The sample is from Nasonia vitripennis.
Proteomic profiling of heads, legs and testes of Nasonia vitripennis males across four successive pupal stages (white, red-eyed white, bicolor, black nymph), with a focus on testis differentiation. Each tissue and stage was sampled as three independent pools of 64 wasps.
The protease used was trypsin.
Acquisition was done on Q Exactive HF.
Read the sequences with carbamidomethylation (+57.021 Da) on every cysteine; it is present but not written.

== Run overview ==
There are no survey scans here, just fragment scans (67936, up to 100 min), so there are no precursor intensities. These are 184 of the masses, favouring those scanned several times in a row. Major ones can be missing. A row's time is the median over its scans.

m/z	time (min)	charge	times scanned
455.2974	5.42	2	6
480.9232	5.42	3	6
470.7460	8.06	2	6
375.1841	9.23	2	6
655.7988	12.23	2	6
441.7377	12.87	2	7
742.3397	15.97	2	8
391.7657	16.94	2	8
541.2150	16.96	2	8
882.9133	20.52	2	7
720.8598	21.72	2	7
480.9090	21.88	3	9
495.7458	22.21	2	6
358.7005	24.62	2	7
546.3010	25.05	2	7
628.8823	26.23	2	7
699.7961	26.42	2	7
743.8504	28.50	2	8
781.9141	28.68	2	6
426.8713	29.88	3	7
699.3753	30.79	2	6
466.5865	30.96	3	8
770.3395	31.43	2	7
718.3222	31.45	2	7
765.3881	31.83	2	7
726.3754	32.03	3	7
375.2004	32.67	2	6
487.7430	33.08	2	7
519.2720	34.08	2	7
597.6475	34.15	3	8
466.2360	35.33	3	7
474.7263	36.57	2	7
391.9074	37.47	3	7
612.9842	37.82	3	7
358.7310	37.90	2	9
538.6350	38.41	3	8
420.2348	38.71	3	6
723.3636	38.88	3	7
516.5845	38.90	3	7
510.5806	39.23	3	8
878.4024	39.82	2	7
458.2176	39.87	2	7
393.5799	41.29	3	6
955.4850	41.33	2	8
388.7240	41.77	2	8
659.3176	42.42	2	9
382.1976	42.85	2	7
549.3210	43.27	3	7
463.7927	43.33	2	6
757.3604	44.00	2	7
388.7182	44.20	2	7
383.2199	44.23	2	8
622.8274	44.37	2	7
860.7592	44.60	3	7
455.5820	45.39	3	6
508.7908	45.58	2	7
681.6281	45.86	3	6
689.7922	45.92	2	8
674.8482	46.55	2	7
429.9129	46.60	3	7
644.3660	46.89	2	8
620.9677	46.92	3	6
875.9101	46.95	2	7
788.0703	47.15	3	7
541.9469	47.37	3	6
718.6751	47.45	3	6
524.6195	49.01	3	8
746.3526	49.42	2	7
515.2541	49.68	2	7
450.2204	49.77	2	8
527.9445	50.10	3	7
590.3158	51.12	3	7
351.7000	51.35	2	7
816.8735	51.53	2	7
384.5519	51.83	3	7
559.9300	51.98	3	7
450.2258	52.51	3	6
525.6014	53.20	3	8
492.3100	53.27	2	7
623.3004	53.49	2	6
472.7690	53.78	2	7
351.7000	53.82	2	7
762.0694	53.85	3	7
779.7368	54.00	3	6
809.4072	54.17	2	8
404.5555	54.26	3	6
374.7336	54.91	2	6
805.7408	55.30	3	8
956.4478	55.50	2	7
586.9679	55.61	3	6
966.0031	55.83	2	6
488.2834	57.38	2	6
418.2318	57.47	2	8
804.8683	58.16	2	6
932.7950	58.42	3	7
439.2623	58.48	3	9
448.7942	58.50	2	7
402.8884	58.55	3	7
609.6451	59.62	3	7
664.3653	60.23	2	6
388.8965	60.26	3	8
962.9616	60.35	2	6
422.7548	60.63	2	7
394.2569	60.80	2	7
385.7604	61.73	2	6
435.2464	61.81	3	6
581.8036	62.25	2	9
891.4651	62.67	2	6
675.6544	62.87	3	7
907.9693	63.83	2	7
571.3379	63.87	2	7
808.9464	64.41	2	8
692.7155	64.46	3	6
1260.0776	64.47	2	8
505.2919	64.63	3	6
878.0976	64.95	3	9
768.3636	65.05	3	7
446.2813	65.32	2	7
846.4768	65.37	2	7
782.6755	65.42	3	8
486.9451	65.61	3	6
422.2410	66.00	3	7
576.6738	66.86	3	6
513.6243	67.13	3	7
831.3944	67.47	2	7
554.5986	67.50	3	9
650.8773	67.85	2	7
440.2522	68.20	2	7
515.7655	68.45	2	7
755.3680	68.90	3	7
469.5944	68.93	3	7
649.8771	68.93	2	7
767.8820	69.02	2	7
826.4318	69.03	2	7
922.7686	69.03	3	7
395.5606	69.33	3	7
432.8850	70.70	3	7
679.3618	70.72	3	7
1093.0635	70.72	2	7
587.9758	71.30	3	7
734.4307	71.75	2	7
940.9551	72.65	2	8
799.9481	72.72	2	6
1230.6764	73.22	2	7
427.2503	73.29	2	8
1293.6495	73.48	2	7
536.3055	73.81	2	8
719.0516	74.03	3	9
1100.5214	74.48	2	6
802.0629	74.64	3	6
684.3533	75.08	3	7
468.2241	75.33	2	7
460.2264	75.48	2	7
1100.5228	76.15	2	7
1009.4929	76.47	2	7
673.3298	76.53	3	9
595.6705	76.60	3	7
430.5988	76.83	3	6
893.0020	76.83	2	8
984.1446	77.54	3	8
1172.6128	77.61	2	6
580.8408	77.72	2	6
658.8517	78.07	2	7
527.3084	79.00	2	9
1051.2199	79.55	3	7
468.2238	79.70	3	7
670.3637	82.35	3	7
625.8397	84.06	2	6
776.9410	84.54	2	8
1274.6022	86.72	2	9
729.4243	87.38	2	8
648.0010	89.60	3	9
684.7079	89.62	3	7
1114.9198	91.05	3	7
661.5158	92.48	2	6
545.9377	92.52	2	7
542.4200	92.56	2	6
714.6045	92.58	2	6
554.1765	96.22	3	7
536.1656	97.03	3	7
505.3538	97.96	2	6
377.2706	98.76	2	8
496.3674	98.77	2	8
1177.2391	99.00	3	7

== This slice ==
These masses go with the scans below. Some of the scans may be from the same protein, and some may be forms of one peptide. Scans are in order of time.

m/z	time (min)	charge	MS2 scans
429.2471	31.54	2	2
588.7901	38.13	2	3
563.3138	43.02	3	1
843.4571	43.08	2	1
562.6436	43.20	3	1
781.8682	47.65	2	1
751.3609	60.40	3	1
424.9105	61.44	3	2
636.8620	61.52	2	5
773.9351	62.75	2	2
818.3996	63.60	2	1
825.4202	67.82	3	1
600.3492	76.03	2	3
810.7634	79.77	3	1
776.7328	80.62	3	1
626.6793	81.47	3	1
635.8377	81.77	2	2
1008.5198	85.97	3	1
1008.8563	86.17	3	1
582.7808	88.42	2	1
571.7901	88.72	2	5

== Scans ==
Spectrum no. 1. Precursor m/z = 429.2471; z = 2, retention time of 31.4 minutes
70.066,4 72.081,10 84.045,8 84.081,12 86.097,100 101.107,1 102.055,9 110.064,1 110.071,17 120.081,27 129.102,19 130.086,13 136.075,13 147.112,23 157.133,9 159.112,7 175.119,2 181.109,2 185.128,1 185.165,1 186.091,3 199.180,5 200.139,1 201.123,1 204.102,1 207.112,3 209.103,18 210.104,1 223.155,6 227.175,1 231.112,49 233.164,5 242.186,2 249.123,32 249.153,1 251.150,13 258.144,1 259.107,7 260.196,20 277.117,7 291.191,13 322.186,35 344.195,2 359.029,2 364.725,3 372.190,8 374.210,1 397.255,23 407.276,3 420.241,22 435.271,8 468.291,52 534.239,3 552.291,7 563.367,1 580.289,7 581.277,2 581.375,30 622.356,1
Assignment: EFLAHIK - 99%
From: ATP synthase subunit alpha (100118763, A0A7M6UW39)
Interpreted peaks: 84.045 is immonium E-H2O | 84.081 is immonium K-NH3 | 86.097 is immonium L/I | 101.107 is immonium K | 102.055 is a1 | 110.071 is immonium H | 120.081 is immonium F | 129.102 is y1-H2O | 130.086 is y1-NH3 | 147.112 is y1 | 157.133 is internal LA-CO | 181.109 is internal AH-CO | 185.128 is internal LA | 209.103 is internal AH | 223.155 is internal HI-CO | 242.186 is y2-H2O | 249.123 is a2 | 251.150 is internal HI | 259.107 is b2-H2O | 260.196 is y2 | 277.117 is b2 | 291.191 is y5^2 | 322.186 is internal LAH | 364.725 is y6^2 | 372.190 is b3-H2O | 397.255 is y3 | 420.241 is precursor-H2O^2 | 435.271 is internal LAHI | 468.291 is y4 | 580.289 is b5-H2O | 581.375 is y5

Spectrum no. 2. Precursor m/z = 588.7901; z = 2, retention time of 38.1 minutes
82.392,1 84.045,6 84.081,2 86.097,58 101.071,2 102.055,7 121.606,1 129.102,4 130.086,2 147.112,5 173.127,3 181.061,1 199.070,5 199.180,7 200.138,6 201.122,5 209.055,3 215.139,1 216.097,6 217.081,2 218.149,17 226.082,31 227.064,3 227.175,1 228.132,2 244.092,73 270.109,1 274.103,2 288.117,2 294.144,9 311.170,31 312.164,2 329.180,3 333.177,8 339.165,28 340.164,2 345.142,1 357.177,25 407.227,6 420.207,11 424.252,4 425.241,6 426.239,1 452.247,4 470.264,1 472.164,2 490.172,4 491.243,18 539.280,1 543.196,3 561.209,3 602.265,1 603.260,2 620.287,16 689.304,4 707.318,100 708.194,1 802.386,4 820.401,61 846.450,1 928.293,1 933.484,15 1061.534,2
Assignment: ENIISEASDAK - 99%
From: ATP synthase subunit alpha (100118763, A0A7M6UW39)
Interpreted peaks: 84.045 is immonium E-H2O | 84.081 is immonium K-NH3 | 86.097 is immonium L/I | 102.055 is a1 | 129.102 is y1-H2O | 130.086 is y1-NH3 | 147.112 is y1 | 199.070 is internal SE-H2O | 199.180 is internal II-CO | 200.138 is y2-H2O | 201.122 is y2-NH3 | 216.097 is a2 | 217.081 is internal SE | 218.149 is y2 | 226.082 is b2-H2O | 227.064 is b2-NH3 | 227.175 is internal II | 228.132 is internal NI | 244.092 is b2 | 270.109 is internal SEA-H2O | 274.103 is internal ASD | 288.117 is internal SEA | 329.180 is a3 | 333.177 is y3 | 339.165 is b3-H2O | 345.142 is internal ASDA | 357.177 is b3 | 420.207 is y4 | 452.247 is b4-H2O | 470.264 is b4 | 491.243 is y5 | 539.280 is b5-H2O | 603.260 is y6-NH3 | 620.287 is y6 | 689.304 is y7-H2O | 707.318 is y7 | 802.386 is y8-H2O | 820.401 is y8 | 933.484 is y9

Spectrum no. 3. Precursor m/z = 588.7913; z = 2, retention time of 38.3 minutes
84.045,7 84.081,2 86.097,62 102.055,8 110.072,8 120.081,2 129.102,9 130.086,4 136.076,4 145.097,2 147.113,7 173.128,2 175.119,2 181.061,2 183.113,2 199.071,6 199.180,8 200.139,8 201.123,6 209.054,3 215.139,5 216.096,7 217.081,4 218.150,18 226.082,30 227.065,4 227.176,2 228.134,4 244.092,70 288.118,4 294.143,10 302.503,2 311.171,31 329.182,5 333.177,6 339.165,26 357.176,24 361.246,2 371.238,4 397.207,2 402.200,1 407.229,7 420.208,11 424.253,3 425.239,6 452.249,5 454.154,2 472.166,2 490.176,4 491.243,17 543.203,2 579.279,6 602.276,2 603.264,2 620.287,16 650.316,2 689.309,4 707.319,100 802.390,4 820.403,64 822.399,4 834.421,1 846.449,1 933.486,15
Same precursor as scan 2 and at about the same time. Recurring here: scan 2's y2, y3, y4, y5, y6, y7, y8 and y9.
Assignment: ENIISEASDAK - 99%
From: ATP synthase subunit alpha (100118763, A0A7M6UW39)
Interpreted peaks: 84.045 is immonium E-H2O | 84.081 is immonium K-NH3 | 86.097 is immonium L/I | 102.055 is a1 | 129.102 is y1-H2O | 130.086 is y1-NH3 | 147.113 is y1 | 199.071 is internal SE-H2O | 199.180 is internal II-CO | 200.139 is y2-H2O | 201.123 is y2-NH3 | 216.096 is a2 | 217.081 is internal SE | 218.150 is y2 | 226.082 is b2-H2O | 227.065 is b2-NH3 | 227.176 is internal II | 228.134 is internal NI | 244.092 is b2 | 288.118 is internal SEA | 329.182 is a3 | 333.177 is y3 | 339.165 is b3-H2O | 357.176 is b3 | 402.200 is y4-H2O | 420.208 is y4 | 452.249 is b4-H2O | 491.243 is y5 | 602.276 is y6-H2O | 603.264 is y6-NH3 | 620.287 is y6 | 689.309 is y7-H2O | 707.319 is y7 | 802.390 is y8-H2O | 820.403 is y8 | 933.486 is y9

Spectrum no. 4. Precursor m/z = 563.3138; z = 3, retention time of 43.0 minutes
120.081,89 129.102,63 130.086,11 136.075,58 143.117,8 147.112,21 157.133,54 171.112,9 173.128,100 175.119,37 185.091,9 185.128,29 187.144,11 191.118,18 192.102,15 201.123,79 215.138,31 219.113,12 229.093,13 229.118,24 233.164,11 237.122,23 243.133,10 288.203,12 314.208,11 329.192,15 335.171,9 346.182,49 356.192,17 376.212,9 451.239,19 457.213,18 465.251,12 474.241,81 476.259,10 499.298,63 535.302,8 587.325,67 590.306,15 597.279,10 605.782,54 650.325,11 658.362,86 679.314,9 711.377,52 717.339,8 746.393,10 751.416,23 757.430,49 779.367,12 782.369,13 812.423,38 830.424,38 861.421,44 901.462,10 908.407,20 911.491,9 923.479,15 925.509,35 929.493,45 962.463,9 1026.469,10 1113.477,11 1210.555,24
Assignment: VETDKGSLVVAIQGNR at M+2 - 99%
From: Protein NDRG3 (A0A7M7ITQ4)
Interpreted peaks: 175.119 is y1 | 201.123 is a2 | 229.118 is b2 | 346.182 is y3 | 457.213 is y4-NH3 | 465.251 is b9^2 | 474.241 is y4 | 587.325 is y5 | 658.362 is y6 | 717.339 is b7 | 757.430 is y7 | 830.424 is b8 | 929.493 is b9

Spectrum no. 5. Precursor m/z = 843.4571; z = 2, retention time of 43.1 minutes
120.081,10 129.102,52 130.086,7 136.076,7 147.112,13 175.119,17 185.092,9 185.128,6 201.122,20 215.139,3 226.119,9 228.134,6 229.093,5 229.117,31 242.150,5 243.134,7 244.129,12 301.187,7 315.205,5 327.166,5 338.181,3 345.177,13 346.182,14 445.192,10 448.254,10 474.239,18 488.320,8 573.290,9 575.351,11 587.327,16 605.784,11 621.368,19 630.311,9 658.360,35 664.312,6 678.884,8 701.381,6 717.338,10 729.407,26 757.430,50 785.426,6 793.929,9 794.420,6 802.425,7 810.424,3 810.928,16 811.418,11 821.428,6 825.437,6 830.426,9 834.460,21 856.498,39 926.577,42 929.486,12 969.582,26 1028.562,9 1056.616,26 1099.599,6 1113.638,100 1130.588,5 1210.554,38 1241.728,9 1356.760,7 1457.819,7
Assignment: VETDKGSLVVAIQGNR - 90%
From: Protein NDRG3 (A0A7M7ITQ4)
Interpreted peaks: 175.119 is y1 | 185.128 is internal AI | 201.122 is a2 | 229.117 is b2 | 242.150 is internal IQ | 244.129 is internal DK | 327.166 is internal TDK-H2O | 345.177 is internal TDK | 346.182 is y3 | 445.192 is b4 | 474.239 is y4 | 573.290 is b5 | 587.327 is y5 | 621.368 is y12^2 | 630.311 is b6 | 658.360 is y6 | 678.884 is y13^2 | 717.338 is b7 | 729.407 is y14^2 | 757.430 is y7 | 793.929 is y15^2 | 802.425 is a8 | 830.426 is b8 | 834.460 is precursor-H2O^2 | 856.498 is y8 | 929.486 is b9 | 969.582 is y9 | 1028.562 is b10 | 1056.616 is y10 | 1099.599 is b11 | 1113.638 is y11 | 1241.728 is y12 | 1356.760 is y13 | 1457.819 is y14

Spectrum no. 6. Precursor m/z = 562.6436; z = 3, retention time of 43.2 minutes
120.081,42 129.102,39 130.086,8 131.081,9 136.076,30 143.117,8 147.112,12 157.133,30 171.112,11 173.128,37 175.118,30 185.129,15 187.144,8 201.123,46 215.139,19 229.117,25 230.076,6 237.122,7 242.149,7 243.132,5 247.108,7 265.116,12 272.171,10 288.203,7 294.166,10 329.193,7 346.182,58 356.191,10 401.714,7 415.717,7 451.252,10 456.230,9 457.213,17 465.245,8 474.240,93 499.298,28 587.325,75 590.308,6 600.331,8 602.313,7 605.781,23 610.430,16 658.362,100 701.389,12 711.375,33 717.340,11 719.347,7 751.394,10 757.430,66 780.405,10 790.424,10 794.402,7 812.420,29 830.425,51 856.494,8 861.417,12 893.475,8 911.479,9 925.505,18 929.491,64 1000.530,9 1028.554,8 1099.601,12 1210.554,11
The same neutral mass as scan 5, at another charge and at about the same time. Recurring here: scan 5's b11, y1, y3, y4, y5, y6, y7 and y8.
Assignment: VETDKGSLVVAIQGNR - 99%
From: Protein NDRG3 (A0A7M7ITQ4)
Interpreted peaks: 143.117 is internal VA-CO | 157.133 is internal AI-CO | 171.112 is internal VA | 175.118 is y1 | 185.129 is internal AI | 201.123 is a2 | 229.117 is b2 | 242.149 is internal IQ | 294.166 is y5^2 | 346.182 is y3 | 415.717 is b8^2 | 456.230 is y4-H2O | 457.213 is y4-NH3 | 465.245 is b9^2 | 474.240 is y4 | 587.325 is y5 | 658.362 is y6 | 717.340 is b7 | 757.430 is y7 | 812.420 is b8-H2O | 830.425 is b8 | 856.494 is y8 | 911.479 is b9-H2O | 929.491 is b9 | 1028.554 is b10 | 1099.601 is b11

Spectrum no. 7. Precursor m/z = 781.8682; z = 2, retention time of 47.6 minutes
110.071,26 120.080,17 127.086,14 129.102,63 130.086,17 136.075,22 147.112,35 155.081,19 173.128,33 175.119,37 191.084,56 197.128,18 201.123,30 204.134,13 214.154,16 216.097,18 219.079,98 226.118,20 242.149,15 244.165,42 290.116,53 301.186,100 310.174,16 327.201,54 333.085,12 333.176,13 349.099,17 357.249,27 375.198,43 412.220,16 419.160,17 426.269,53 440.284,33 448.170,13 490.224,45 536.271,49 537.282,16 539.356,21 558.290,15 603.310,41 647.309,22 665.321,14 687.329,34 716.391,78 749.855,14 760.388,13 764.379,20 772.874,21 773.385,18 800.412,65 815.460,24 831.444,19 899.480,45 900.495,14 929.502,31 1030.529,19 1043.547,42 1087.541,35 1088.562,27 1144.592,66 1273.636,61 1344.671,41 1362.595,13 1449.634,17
Assignment: ISDCGMVLEEQPGK - 90%
From: Protein NDRG3 (A0A7M7ITQ4)
Interpreted peaks: 129.102 is y1-H2O | 130.086 is y1-NH3 | 147.112 is y1 | 173.128 is a2 | 201.123 is b2 | 204.134 is y2 | 301.186 is y3 | 333.085 is internal DCG | 349.099 is internal CGM | 412.220 is y4-NH3 | 448.170 is internal CGMV | 558.290 is y5 | 687.329 is y6 | 800.412 is y7 | 899.480 is y8 | 1030.529 is y9 | 1087.541 is y10 | 1362.595 is y12 | 1449.634 is y13

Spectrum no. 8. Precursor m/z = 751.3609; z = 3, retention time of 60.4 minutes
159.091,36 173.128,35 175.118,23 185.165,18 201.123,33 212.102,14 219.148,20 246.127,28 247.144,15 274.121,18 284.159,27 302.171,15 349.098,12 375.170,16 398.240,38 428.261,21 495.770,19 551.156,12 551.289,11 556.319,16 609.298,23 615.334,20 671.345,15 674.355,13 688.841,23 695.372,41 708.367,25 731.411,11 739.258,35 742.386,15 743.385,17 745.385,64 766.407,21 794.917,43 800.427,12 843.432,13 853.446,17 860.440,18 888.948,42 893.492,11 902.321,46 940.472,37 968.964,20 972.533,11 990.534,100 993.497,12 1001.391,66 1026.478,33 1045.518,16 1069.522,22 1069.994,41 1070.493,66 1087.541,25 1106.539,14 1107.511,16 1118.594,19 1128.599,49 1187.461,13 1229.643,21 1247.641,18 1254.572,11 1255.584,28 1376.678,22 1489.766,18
Compared with scan 7, this peptide measures about 689.34 Da heavier. The peaks in common include that scan's b2. Moved by the same mass: scan 7's y3 to 990.534 (y9 here), y5 to 1247.641 (y11 here), y6 to 1376.678 (y12 here), y7 to 1489.766 (y13 here).
Assignment: ISDCGMVLEEQPGKVSEAFR - 99%
From: Protein NDRG3 (A0A7M7ITQ4)
Interpreted peaks: 173.128 is a2 | 175.118 is y1 | 201.123 is b2 | 349.098 is internal CGM | 495.770 is y9^2 | 551.289 is y10-NH3^2 | 609.298 is y5 | 688.841 is y12^2 | 708.367 is y6 | 745.385 is y13^2 | 794.917 is y14^2 | 860.440 is y15^2 | 888.948 is y16^2 | 968.964 is y17^2 | 972.533 is y9-H2O | 990.534 is y9 | 1026.478 is y18^2 | 1069.994 is y19^2 | 1070.493 is y19^2 13C | 1118.594 is y10 | 1247.641 is y11 | 1376.678 is y12 | 1489.766 is y13
Looks chimeric with: VFFDM(+15.99)TADGAPVGR/2 at m/z 749.85, with 247.144 is b2 | 428.261 is y4 | 556.319 is y6 | 671.345 is y7 | 742.386 is y8 | 843.432 is y9

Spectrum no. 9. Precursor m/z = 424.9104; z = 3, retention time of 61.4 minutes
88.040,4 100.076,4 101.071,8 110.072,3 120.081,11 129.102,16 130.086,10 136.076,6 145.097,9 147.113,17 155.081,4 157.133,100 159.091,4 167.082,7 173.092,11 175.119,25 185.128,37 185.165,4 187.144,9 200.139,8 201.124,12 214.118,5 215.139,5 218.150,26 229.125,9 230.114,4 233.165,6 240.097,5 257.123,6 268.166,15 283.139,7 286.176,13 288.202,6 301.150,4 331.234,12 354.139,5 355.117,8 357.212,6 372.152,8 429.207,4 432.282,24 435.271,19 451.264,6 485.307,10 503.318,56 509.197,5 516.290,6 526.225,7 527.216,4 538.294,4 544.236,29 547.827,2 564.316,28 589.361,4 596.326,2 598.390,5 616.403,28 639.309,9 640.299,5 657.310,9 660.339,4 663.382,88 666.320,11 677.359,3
Assignment: ATQQDLLATIAK - 99%
From: ATP synthase subunit alpha (100118763, A0A7M6UW39)
Interpreted peaks: 88.040 is immonium D | 101.071 is immonium Q | 129.102 is y1-H2O | 130.086 is y1-NH3 | 145.097 is a2 | 147.113 is y1 | 155.081 is b2-H2O | 173.092 is b2 | 200.139 is y2-H2O | 201.124 is y2-NH3 | 218.150 is y2 | 268.166 is internal LAT-H2O | 283.139 is b3-H2O | 286.176 is internal LAT | 301.150 is b3 | 331.234 is y3 | 357.212 is internal ATIA | 372.152 is internal QQD | 429.207 is b4 | 432.282 is y4 | 485.307 is y5-H2O | 503.318 is y5 | 526.225 is b5-H2O | 544.236 is b5 | 598.390 is y6-H2O | 616.403 is y6 | 639.309 is b6-H2O | 640.299 is b6-NH3

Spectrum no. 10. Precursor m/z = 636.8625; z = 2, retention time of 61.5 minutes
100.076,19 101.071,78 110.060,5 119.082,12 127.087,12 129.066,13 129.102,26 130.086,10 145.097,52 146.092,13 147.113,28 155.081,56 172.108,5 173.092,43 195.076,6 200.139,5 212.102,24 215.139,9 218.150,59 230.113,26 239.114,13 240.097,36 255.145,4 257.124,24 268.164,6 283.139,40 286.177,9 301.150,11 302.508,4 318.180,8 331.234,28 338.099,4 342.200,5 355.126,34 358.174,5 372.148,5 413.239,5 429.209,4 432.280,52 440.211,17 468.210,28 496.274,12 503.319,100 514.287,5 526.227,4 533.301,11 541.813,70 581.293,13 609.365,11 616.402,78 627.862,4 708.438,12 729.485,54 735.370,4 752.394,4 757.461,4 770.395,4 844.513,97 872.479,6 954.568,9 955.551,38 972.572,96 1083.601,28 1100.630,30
Same neutral mass as scan 9, at another charge and at about the same time. The peaks in common include that scan's b3, b4, y1, y2, y3, y4, y5 and y6.
Assignment: ATQQDLLATIAK - 99%
From: ATP synthase subunit alpha (100118763, A0A7M6UW39)
Interpreted peaks: 101.071 is immonium Q | 129.102 is y1-H2O | 130.086 is y1-NH3 | 145.097 is a2 | 147.113 is y1 | 155.081 is b2-H2O | 173.092 is b2 | 200.139 is y2-H2O | 212.102 is internal TQ-H2O | 215.139 is internal TI | 218.150 is y2 | 230.113 is internal TQ | 257.124 is internal QQ | 268.164 is internal LAT-H2O | 283.139 is b3-H2O | 286.177 is internal LAT | 301.150 is b3 | 331.234 is y3 | 342.200 is internal DLL | 358.174 is internal TQQ | 372.148 is internal QQD | 413.239 is internal DLLA | 429.209 is b4 | 432.280 is y4 | 503.319 is y5 | 526.227 is b5-H2O | 541.813 is y10-H2O^2 | 616.402 is y6 | 627.862 is precursor-H2O^2 | 729.485 is y7 | 752.394 is b7-H2O | 844.513 is y8 | 954.568 is y9-H2O | 955.551 is y9-NH3 | 972.572 is y9 | 1083.601 is y10-NH3 | 1100.630 is y10

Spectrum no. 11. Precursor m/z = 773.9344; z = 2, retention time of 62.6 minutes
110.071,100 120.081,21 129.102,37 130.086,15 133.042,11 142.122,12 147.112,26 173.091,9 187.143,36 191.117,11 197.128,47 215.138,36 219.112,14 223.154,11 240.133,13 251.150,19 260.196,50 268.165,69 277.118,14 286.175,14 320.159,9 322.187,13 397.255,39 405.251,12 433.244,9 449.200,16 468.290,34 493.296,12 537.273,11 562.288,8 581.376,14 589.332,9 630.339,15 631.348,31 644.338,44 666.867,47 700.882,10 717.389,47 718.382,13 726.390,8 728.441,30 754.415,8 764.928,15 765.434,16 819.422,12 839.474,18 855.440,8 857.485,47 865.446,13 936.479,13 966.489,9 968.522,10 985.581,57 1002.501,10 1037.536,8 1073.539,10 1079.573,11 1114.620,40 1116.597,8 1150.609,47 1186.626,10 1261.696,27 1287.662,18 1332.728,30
Relative to scan 1, this peptide measures about 689.37 Da heavier. The peaks in common include scan 1's y1, y2, y3, y4 and y5. Moved by the same mass: scan 1's b2 to 966.489 (b8 here).
Assignment: ITAFEKEFLAHIK - 99%
From: ATP synthase subunit alpha (100118763, A0A7M6UW39)
Interpreted peaks: 110.071 is immonium H | 120.081 is immonium F | 129.102 is y1-H2O | 130.086 is y1-NH3 | 147.112 is y1 | 173.091 is internal TA | 187.143 is a2 | 191.117 is internal AF-CO | 197.128 is b2-H2O | 215.138 is b2 | 219.112 is internal AF | 223.154 is internal HI-CO | 251.150 is internal HI | 260.196 is y2 | 268.165 is b3-H2O | 277.118 is internal FE | 286.175 is b3 | 320.159 is internal TAF | 322.187 is internal LAH | 397.255 is y3 | 405.251 is a4 | 433.244 is b4 | 449.200 is internal TAFE | 468.290 is y4 | 493.296 is y8^2 | 562.288 is b5 | 581.376 is y5 | 631.348 is y10^2 | 644.338 is b11^2 | 666.867 is y11^2 | 700.882 is b12^2 | 717.389 is y12^2 | 728.441 is y6 | 764.928 is precursor-H2O^2 | 765.434 is precursor-H2O^2 13C | 819.422 is b7 | 839.474 is y7-H2O | 857.485 is y7 | 966.489 is b8 | 985.581 is y8 | 1079.573 is b9 | 1114.620 is y9 | 1150.609 is b10 | 1261.696 is y10 | 1287.662 is b11 | 1332.728 is y11

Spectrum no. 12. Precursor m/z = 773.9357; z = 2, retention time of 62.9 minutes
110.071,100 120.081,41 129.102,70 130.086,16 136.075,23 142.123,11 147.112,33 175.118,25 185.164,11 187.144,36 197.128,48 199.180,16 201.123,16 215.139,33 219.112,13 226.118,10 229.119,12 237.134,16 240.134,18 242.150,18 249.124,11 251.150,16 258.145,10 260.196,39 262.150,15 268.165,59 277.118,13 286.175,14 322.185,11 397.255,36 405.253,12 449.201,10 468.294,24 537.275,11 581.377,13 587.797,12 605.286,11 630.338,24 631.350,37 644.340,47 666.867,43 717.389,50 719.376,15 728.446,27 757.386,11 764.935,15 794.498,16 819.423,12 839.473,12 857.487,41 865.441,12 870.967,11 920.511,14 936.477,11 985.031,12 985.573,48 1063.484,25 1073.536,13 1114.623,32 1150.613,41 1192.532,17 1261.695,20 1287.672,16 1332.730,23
The same precursor as scan 11 and at about the same time. Shared peaks include that scan's y7, y8, y9, y10, y10^2, y11, y11^2 and y12^2.
Assignment: ITAFEKEFLAHIK - 99%
From: ATP synthase subunit alpha (100118763, A0A7M6UW39)
Interpreted peaks: 110.071 is immonium H | 120.081 is immonium F | 129.102 is y1-H2O | 130.086 is y1-NH3 | 147.112 is y1 | 187.144 is a2 | 197.128 is b2-H2O | 215.139 is b2 | 219.112 is internal AF | 240.134 is internal EK-H2O | 249.124 is internal FE-CO | 251.150 is internal HI | 258.145 is internal EK | 260.196 is y2 | 268.165 is b3-H2O | 277.118 is internal FE | 286.175 is b3 | 322.185 is internal LAH | 397.255 is y3 | 449.201 is internal TAFE | 468.294 is y4 | 581.377 is y5 | 631.350 is y10^2 | 644.340 is b11^2 | 666.867 is y11^2 | 717.389 is y12^2 | 728.446 is y6 | 764.935 is precursor-H2O^2 | 819.423 is b7 | 839.473 is y7-H2O | 857.487 is y7 | 985.573 is y8 | 1114.623 is y9 | 1150.613 is b10 | 1261.695 is y10 | 1287.672 is b11 | 1332.730 is y11

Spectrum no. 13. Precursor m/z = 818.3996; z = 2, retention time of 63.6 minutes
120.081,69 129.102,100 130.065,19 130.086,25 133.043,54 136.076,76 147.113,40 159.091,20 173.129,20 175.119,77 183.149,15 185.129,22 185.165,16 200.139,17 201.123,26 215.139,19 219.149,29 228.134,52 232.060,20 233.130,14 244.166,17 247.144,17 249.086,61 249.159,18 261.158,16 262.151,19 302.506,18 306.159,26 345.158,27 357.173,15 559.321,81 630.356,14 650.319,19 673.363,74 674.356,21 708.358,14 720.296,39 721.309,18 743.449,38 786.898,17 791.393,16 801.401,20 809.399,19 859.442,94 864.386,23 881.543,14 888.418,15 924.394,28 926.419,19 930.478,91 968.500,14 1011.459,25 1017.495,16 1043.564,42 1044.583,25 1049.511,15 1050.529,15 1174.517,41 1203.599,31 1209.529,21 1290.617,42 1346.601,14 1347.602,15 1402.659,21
Assignment: LACSCLAWNPSLSR at M+1 - 99%
From: Nucleoporin SEH1 (A0A7M7T9Y7)
Interpreted peaks: 133.043 is immonium C(cam) | 159.091 is immonium W | 175.119 is y1 | 185.129 is b2 | 262.151 is y2 | 345.158 is b3 | 559.321 is y5 | 673.363 is y6 | 859.442 is y7 | 930.478 is y8 | 1043.564 is y9 | 1203.599 is y10 | 1290.617 is y11

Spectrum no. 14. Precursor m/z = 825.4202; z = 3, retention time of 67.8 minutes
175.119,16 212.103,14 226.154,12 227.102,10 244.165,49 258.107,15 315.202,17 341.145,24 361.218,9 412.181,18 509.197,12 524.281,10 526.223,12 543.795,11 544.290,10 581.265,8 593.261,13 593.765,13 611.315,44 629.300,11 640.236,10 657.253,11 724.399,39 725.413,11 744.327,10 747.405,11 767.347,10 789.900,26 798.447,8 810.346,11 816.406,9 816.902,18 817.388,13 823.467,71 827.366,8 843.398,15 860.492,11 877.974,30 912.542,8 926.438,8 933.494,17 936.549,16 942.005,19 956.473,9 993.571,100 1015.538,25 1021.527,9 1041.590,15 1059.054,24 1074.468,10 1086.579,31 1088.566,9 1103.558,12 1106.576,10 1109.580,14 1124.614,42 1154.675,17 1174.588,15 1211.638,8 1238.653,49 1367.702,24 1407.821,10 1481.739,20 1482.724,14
Assignment: not identified
Seems to contain ions of: APNENMGIVISYSVR/2 at m/z 825.42, with 175.119 is y1 | 361.218 is y3 | 412.181 is b4 | 524.281 is y4 | 526.223 is b5 | 611.315 is y5 | 724.399 is y6 | 823.467 is y7 | 827.366 is b8 | 926.438 is b9 | 936.549 is y8 | 993.571 is y9 | 1124.614 is y10 | 1238.653 is y11 | 1367.702 is y12 | 1481.739 is y13

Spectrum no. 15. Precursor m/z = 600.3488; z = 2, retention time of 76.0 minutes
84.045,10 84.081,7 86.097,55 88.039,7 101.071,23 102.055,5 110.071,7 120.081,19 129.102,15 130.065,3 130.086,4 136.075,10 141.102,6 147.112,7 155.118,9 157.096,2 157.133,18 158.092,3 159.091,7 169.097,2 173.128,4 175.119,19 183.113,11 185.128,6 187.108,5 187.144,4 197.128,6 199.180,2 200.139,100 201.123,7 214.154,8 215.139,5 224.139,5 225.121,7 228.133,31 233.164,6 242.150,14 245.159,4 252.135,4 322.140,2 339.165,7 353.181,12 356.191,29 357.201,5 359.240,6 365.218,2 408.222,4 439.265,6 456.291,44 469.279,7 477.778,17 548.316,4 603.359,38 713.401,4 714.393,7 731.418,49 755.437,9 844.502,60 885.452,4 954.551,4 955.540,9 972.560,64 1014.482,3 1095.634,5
Assignment: NIQLQFPALR - 99%
From: Protein NDRG3 (A0A7M7ITQ4)
Interpreted peaks: 84.045 is immonium Q-NH3 | 86.097 is immonium L/I | 101.071 is immonium Q | 120.081 is immonium F | 141.102 is internal PA-CO | 157.133 is internal AL-CO | 158.092 is y1-NH3 | 169.097 is internal PA | 175.119 is y1 | 185.128 is internal AL | 200.139 is a2 | 214.154 is internal IQ-CO | 228.133 is b2 | 242.150 is internal IQ | 339.165 is b3-NH3 | 356.191 is b3 | 359.240 is y3 | 439.265 is y4-NH3 | 456.291 is y4 | 469.279 is b4 | 603.359 is y5 | 714.393 is y6-NH3 | 731.418 is y6 | 844.502 is y7 | 955.540 is y8-NH3 | 972.560 is y8

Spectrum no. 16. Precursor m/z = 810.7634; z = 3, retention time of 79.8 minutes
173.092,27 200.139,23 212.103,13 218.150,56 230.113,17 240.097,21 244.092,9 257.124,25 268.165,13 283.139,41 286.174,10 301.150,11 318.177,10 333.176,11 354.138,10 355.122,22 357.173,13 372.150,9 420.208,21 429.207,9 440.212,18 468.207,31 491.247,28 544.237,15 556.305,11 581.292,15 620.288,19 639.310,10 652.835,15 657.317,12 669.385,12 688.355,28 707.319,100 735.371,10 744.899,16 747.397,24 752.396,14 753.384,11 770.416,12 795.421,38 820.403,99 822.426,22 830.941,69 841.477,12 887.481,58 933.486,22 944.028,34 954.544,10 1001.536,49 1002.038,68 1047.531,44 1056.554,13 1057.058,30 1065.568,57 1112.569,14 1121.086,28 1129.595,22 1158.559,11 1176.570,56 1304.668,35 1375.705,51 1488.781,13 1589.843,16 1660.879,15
Compared with scan 10, this peptide measures about 1157.56 Da heavier. Shared peaks include that scan's b2, b3, b4 and y2. Moved by the same mass: scan 10's y1 to 1304.668 (y12 here), y3 to 1488.781 (y14 here), y4 to 1589.843 (y15 here), y5 to 1660.879 (y16 here).
Assignment: ATQQDLLATIAKENIISEASDAK - 99%
From: ATP synthase subunit alpha (100118763, A0A7M6UW39)
Interpreted peaks: 173.092 is b2 | 200.139 is y2-H2O | 212.103 is internal TQ-H2O | 218.150 is y2 | 230.113 is internal TQ | 244.092 is internal QD | 257.124 is internal QQ | 268.165 is internal LAT-H2O | 283.139 is b3-H2O | 286.174 is internal LAT | 301.150 is b3 | 333.176 is y3 | 357.173 is internal QDL | 372.150 is internal QQD | 420.208 is y4 | 429.207 is b4 | 491.247 is y5 | 544.237 is b5 | 620.288 is y6 | 639.310 is b6-H2O | 652.835 is y12^2 | 657.317 is b6 | 688.355 is y13^2 | 707.319 is y7 | 744.899 is y14^2 | 752.396 is b7-H2O | 795.421 is y15^2 | 820.403 is y8 | 822.426 is y16-NH3^2 | 830.941 is y16^2 | 887.481 is y17^2 | 933.486 is y9 | 944.028 is y18^2 | 1001.536 is y19^2 | 1002.038 is y19^2 13C | 1047.531 is y10 | 1056.554 is y20-H2O^2 | 1057.058 is y20-NH3^2 | 1065.568 is y20^2 | 1121.086 is y21-NH3^2 | 1129.595 is y21^2 | 1158.559 is y11-H2O | 1176.570 is y11 | 1304.668 is y12 | 1375.705 is y13 | 1488.781 is y14 | 1589.843 is y15 | 1660.879 is y16

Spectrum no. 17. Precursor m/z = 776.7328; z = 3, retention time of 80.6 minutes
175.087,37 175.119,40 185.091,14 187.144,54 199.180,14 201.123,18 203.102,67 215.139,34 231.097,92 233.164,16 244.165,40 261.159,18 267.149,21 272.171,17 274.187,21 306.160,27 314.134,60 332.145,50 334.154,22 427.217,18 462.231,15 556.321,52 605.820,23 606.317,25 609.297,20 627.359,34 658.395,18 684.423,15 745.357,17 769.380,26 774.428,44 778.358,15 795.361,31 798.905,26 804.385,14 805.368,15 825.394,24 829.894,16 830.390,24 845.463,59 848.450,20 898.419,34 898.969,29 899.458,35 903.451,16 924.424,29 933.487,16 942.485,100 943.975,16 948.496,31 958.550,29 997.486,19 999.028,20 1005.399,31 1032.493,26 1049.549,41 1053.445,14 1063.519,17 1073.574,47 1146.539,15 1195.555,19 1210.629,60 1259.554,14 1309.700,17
Assignment: TETISTVTDAVHDIAFAPNLGR - 99%
From: Nucleoporin SEH1 (A0A7M7T9Y7)
Interpreted peaks: 175.119 is y1 | 187.144 is internal TI-CO | 201.123 is internal IS | 203.102 is a2 | 215.139 is internal TI | 231.097 is b2 | 314.134 is b3-H2O | 332.145 is b3 | 427.217 is b4-H2O | 556.321 is y5 | 605.820 is y11^2 | 606.317 is y11^2 13C | 627.359 is y6 | 774.428 is y7 | 798.905 is y15^2 | 845.463 is y8 | 848.450 is y16^2 | 898.969 is y17^2 | 933.487 is y18-H2O^2 | 942.485 is y18^2 | 958.550 is y9 | 999.028 is y19^2 | 1049.549 is y20^2 | 1073.574 is y10 | 1210.629 is y11 | 1309.700 is y12

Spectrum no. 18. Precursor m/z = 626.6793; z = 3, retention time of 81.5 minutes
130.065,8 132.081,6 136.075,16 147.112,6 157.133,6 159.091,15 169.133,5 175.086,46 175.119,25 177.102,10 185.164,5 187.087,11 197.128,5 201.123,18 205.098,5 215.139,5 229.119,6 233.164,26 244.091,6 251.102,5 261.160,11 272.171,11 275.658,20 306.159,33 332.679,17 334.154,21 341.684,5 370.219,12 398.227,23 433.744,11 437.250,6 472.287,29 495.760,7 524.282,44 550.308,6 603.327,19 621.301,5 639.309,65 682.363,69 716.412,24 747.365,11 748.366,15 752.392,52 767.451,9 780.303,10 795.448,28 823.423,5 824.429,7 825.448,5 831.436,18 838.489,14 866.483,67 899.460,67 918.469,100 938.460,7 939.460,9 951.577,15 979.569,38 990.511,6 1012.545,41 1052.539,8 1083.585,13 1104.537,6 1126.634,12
Assignment: RVNPTNLALFIDSYVR - 99%
From: Protein NDRG3 (A0A7M7ITQ4)
Interpreted peaks: 136.075 is immonium Y | 175.119 is y1 | 177.102 is b3-NH3^2 | 201.123 is internal ID-CO | 229.119 is internal ID | 233.164 is internal LF-CO | 251.102 is internal SY | 261.160 is internal LF | 275.658 is b5-H2O^2 | 332.679 is b6-H2O^2 | 341.684 is b6^2 | 370.219 is b3 | 398.227 is b7^2 | 433.744 is b8^2 | 437.250 is y3 | 524.282 is y4 | 550.308 is b5-H2O | 621.301 is y5-H2O | 639.309 is y5 | 682.363 is b6 | 752.392 is y6 | 767.451 is a7 | 795.448 is b7 | 838.489 is a8 | 866.483 is b8 | 899.460 is y7 | 951.577 is a9 | 979.569 is b9 | 1012.545 is y8 | 1083.585 is y9 | 1126.634 is b10

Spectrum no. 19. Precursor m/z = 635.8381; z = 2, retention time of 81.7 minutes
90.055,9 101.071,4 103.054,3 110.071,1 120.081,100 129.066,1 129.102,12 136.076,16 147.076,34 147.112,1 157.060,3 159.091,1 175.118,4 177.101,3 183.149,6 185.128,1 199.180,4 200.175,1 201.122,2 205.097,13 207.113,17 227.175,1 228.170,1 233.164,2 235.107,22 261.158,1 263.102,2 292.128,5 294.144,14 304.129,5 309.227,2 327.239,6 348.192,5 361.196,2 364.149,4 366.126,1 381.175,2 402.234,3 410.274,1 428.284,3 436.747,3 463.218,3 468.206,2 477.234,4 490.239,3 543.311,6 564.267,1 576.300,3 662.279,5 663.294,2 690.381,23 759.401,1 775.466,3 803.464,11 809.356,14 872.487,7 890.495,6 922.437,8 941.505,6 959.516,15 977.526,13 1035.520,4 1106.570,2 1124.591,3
Assignment: KVVTDFLSSFGA - 99%
From: ATP synthase subunit alpha (100118763, A0A7M6UW39)
Interpreted peaks: 90.055 is y1 | 120.081 is immonium F | 129.066 is y2-H2O | 147.076 is y2 | 177.101 is internal FG-CO | 200.175 is a2 | 201.122 is internal VT | 205.097 is internal FG | 207.113 is internal SF-CO | 228.170 is b2 | 233.164 is internal FL-CO | 235.107 is internal SF | 261.158 is internal FL | 263.102 is internal DF | 292.128 is internal SFG | 294.144 is y3 | 309.227 is b3-H2O | 327.239 is b3 | 348.192 is internal FLS | 364.149 is internal TDF | 381.175 is y4 | 402.234 is b7^2 | 410.274 is b4-H2O | 428.284 is b4 | 436.747 is b8-H2O^2 | 463.218 is internal VTDF | 468.206 is y5 | 477.234 is internal TDFL | 543.311 is b5 | 690.381 is b6 | 775.466 is a7 | 803.464 is b7 | 872.487 is b8-H2O | 890.495 is b8 | 959.516 is b9-H2O | 977.526 is b9 | 1106.570 is b10-H2O | 1124.591 is b10

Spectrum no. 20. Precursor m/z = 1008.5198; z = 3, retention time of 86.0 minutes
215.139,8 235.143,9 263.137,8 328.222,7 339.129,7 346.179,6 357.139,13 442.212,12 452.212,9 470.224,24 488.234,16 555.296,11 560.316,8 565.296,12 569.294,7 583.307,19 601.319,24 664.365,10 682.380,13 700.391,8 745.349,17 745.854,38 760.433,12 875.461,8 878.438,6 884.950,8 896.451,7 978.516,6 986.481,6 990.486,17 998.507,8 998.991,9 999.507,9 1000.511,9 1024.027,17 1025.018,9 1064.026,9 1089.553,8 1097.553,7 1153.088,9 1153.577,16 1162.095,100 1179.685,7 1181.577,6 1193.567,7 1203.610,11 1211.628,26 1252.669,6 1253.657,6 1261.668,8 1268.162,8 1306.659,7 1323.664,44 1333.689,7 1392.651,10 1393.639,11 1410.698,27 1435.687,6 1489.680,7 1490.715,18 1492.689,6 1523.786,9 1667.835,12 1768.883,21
Assignment: DGTTLLVPVMNITGSLSPHVDDTVTLNGR at M+1 - 99%
From: Protein NDRG3 (A0A7M7ITQ4)
Interpreted peaks: 215.139 is internal TL | 328.222 is internal TLL | 346.179 is y3 | 357.139 is b4-H2O | 442.212 is internal PVMN | 470.224 is b5-H2O | 488.234 is b5 | 555.296 is internal PVMNI | 560.316 is y5 | 583.307 is b6-H2O | 601.319 is b6 | 682.380 is b7-H2O | 700.391 is b7 | 760.433 is y7 | 875.461 is y8 | 884.950 is y17^2 | 990.486 is y9 | 998.507 is y19^2 | 1064.026 is y20^2 | 1089.553 is y10 | 1153.088 is y22-H2O^2 | 1153.577 is y22-NH3^2 | 1162.095 is y22^2 | 1211.628 is y23^2 | 1268.162 is y24^2 | 1323.664 is y12 | 1410.698 is y13 | 1523.786 is y14 | 1667.835 is y16 | 1768.883 is y17

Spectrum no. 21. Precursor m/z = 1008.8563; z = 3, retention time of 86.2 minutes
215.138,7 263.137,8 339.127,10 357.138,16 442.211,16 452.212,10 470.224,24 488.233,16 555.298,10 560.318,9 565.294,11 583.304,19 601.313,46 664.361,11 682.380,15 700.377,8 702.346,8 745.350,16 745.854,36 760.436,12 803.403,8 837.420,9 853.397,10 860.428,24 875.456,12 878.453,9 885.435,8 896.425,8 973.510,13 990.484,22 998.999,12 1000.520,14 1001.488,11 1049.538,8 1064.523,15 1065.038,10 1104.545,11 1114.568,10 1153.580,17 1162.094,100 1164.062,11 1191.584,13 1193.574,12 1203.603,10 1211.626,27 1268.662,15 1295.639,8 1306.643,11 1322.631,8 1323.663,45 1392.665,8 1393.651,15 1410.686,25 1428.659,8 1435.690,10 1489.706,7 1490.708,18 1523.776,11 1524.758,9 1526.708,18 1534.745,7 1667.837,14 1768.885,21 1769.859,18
Assignment: DGTTLLVPVMNITGSLSPHVDDTVTLNGR at M+2 - 75%; alternatively DGTTLLVPVMN(+0.98)ITGSLSPHVDDTVTLNGR at M+1 - 15%
Either deamidation, or the instrument picked a heavier isotope.
From: Protein NDRG3 (A0A7M7ITQ4)
Interpreted peaks (top candidate): 215.138 is internal TL | 357.138 is b4-H2O | 442.211 is internal PVMN | 470.224 is b5-H2O | 488.233 is b5 | 555.298 is internal PVMNI | 560.318 is y5 | 583.304 is b6-H2O | 601.313 is b6 | 682.380 is b7-H2O | 700.377 is b7 | 760.436 is y7 | 875.456 is y8 | 990.484 is y9 | 1104.545 is y21-H2O^2 | 1153.580 is y22-NH3^2 | 1162.094 is y22^2 | 1211.626 is y23^2 | 1306.643 is y12-NH3 | 1323.663 is y12 | 1392.665 is y13-H2O | 1393.651 is y13-NH3 | 1410.686 is y13 | 1523.776 is y14 | 1667.837 is y16 | 1768.885 is y17

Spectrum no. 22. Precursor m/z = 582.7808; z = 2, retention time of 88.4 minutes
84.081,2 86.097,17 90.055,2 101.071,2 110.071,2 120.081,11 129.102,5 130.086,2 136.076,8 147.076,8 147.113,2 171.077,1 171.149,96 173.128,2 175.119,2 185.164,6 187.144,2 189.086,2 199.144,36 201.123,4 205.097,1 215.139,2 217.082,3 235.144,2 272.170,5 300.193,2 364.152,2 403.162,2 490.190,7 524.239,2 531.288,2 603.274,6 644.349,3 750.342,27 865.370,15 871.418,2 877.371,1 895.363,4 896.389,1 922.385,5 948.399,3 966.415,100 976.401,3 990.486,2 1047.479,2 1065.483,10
Assignment: no confident match

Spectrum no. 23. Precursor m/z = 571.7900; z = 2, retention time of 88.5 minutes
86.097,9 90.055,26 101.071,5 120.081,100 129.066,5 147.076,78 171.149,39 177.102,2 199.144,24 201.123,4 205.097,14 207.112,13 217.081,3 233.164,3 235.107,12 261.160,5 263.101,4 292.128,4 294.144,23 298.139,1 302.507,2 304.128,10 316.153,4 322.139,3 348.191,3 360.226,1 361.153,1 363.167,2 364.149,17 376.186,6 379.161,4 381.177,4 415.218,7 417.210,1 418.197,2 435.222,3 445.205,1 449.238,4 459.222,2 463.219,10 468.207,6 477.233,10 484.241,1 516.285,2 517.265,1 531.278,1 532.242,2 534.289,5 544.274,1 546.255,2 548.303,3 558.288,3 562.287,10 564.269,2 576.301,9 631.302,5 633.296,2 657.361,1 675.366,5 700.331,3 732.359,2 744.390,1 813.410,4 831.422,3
Compared with scan 19, the neutral mass is about 128.10 Da lighter. Recurring here: scan 19's y1, y2, y3, y4 and y5. Moved by the same mass: that scan's b3 to 199.144 (b2 here), b5 to 415.218 (b4 here), b6 to 562.287 (b5 here), b7 to 675.366 (b6 here).
Assignment: VVTDFLSSFGA - 99%
From: ATP synthase subunit alpha (100118763, A0A7M6UW39)
Interpreted peaks: 86.097 is immonium L/I | 90.055 is y1 | 120.081 is immonium F | 129.066 is y2-H2O | 147.076 is y2 | 171.149 is a2 | 177.102 is internal FG-CO | 199.144 is b2 | 201.123 is internal VT | 205.097 is internal FG | 207.112 is internal SF-CO | 217.081 is internal TD | 233.164 is internal FL-CO | 235.107 is internal SF | 261.160 is internal FL | 263.101 is internal DF | 292.128 is internal SFG | 294.144 is y3 | 304.128 is internal SSF-H2O | 322.139 is internal SSF | 348.191 is internal FLS | 363.167 is y4-H2O | 364.149 is internal TDF | 376.186 is internal DFL | 379.161 is internal SSFG | 381.177 is y4 | 415.218 is b4 | 435.222 is internal FLSS | 463.219 is internal VTDF | 468.207 is y5 | 477.233 is internal TDFL | 534.289 is a5 | 544.274 is b5-H2O | 562.287 is b5 | 657.361 is b6-H2O | 675.366 is b6 | 744.390 is b7-H2O | 831.422 is b8-H2O

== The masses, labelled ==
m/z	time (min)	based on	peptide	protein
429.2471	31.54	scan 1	EFLAHIK	ATP synthase subunit alpha (A0A7M6UW39)
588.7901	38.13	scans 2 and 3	ENIISEASDAK	ATP synthase subunit alpha (A0A7M6UW39)
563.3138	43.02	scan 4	VETDKGSLVVAIQGNR at M+2	Protein NDRG3 (A0A7M7ITQ4)
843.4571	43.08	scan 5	VETDKGSLVVAIQGNR	Protein NDRG3 (A0A7M7ITQ4)
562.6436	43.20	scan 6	VETDKGSLVVAIQGNR	Protein NDRG3 (A0A7M7ITQ4)
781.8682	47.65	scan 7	ISDCGMVLEEQPGK	Protein NDRG3 (A0A7M7ITQ4)
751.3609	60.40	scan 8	ISDCGMVLEEQPGKVSEAFR	Protein NDRG3 (A0A7M7ITQ4)
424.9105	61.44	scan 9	ATQQDLLATIAK	ATP synthase subunit alpha (A0A7M6UW39)
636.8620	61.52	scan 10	ATQQDLLATIAK	ATP synthase subunit alpha (A0A7M6UW39)
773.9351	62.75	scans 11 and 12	ITAFEKEFLAHIK	ATP synthase subunit alpha (A0A7M6UW39)
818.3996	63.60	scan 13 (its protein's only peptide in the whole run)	LACSCLAWNPSLSR at M+1	Nucleoporin SEH1 (A0A7M7T9Y7) (rests on one peptide)
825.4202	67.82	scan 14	no label	-
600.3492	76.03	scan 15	NIQLQFPALR	Protein NDRG3 (A0A7M7ITQ4)
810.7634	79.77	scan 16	ATQQDLLATIAKENIISEASDAK	ATP synthase subunit alpha (A0A7M6UW39)
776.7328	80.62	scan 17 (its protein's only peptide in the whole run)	TETISTVTDAVHDIAFAPNLGR	Nucleoporin SEH1 (A0A7M7T9Y7) (rests on one peptide)
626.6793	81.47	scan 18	RVNPTNLALFIDSYVR	Protein NDRG3 (A0A7M7ITQ4)
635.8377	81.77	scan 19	KVVTDFLSSFGA	ATP synthase subunit alpha (A0A7M6UW39)
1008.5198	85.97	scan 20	DGTTLLVPVMNITGSLSPHVDDTVTLNGR at M+1	Protein NDRG3 (A0A7M7ITQ4)
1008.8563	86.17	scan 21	DGTTLLVPVMNITGSLSPHVDDTVTLNGR at M+2 (uncertain)	Protein NDRG3 (A0A7M7ITQ4)
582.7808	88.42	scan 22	no label	-
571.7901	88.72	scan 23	VVTDFLSSFGA	ATP synthase subunit alpha (A0A7M6UW39)

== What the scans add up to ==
- Scans 1, 2, 3, 9, 10, 11, 12, 16, 19 and 23: 7 peptides of ATP synthase subunit alpha (100118763, A0A7M6UW39). These scans cover residues 497-532 and 535-546 of its 546 residues.
- Scans 4, 5, 6, 7, 8, 15, 18, 20 and 21: 6 peptides of Protein NDRG3 (A0A7M7ITQ4). These scans cover residues 149-158, 172-187, 358-373, 390-418 and 429-448 of its 519 residues.
- Scans 13 and 17: 2 peptides of Nucleoporin SEH1 (A0A7M7T9Y7). These scans cover residues 164-177 and 213-234 of its 412 residues.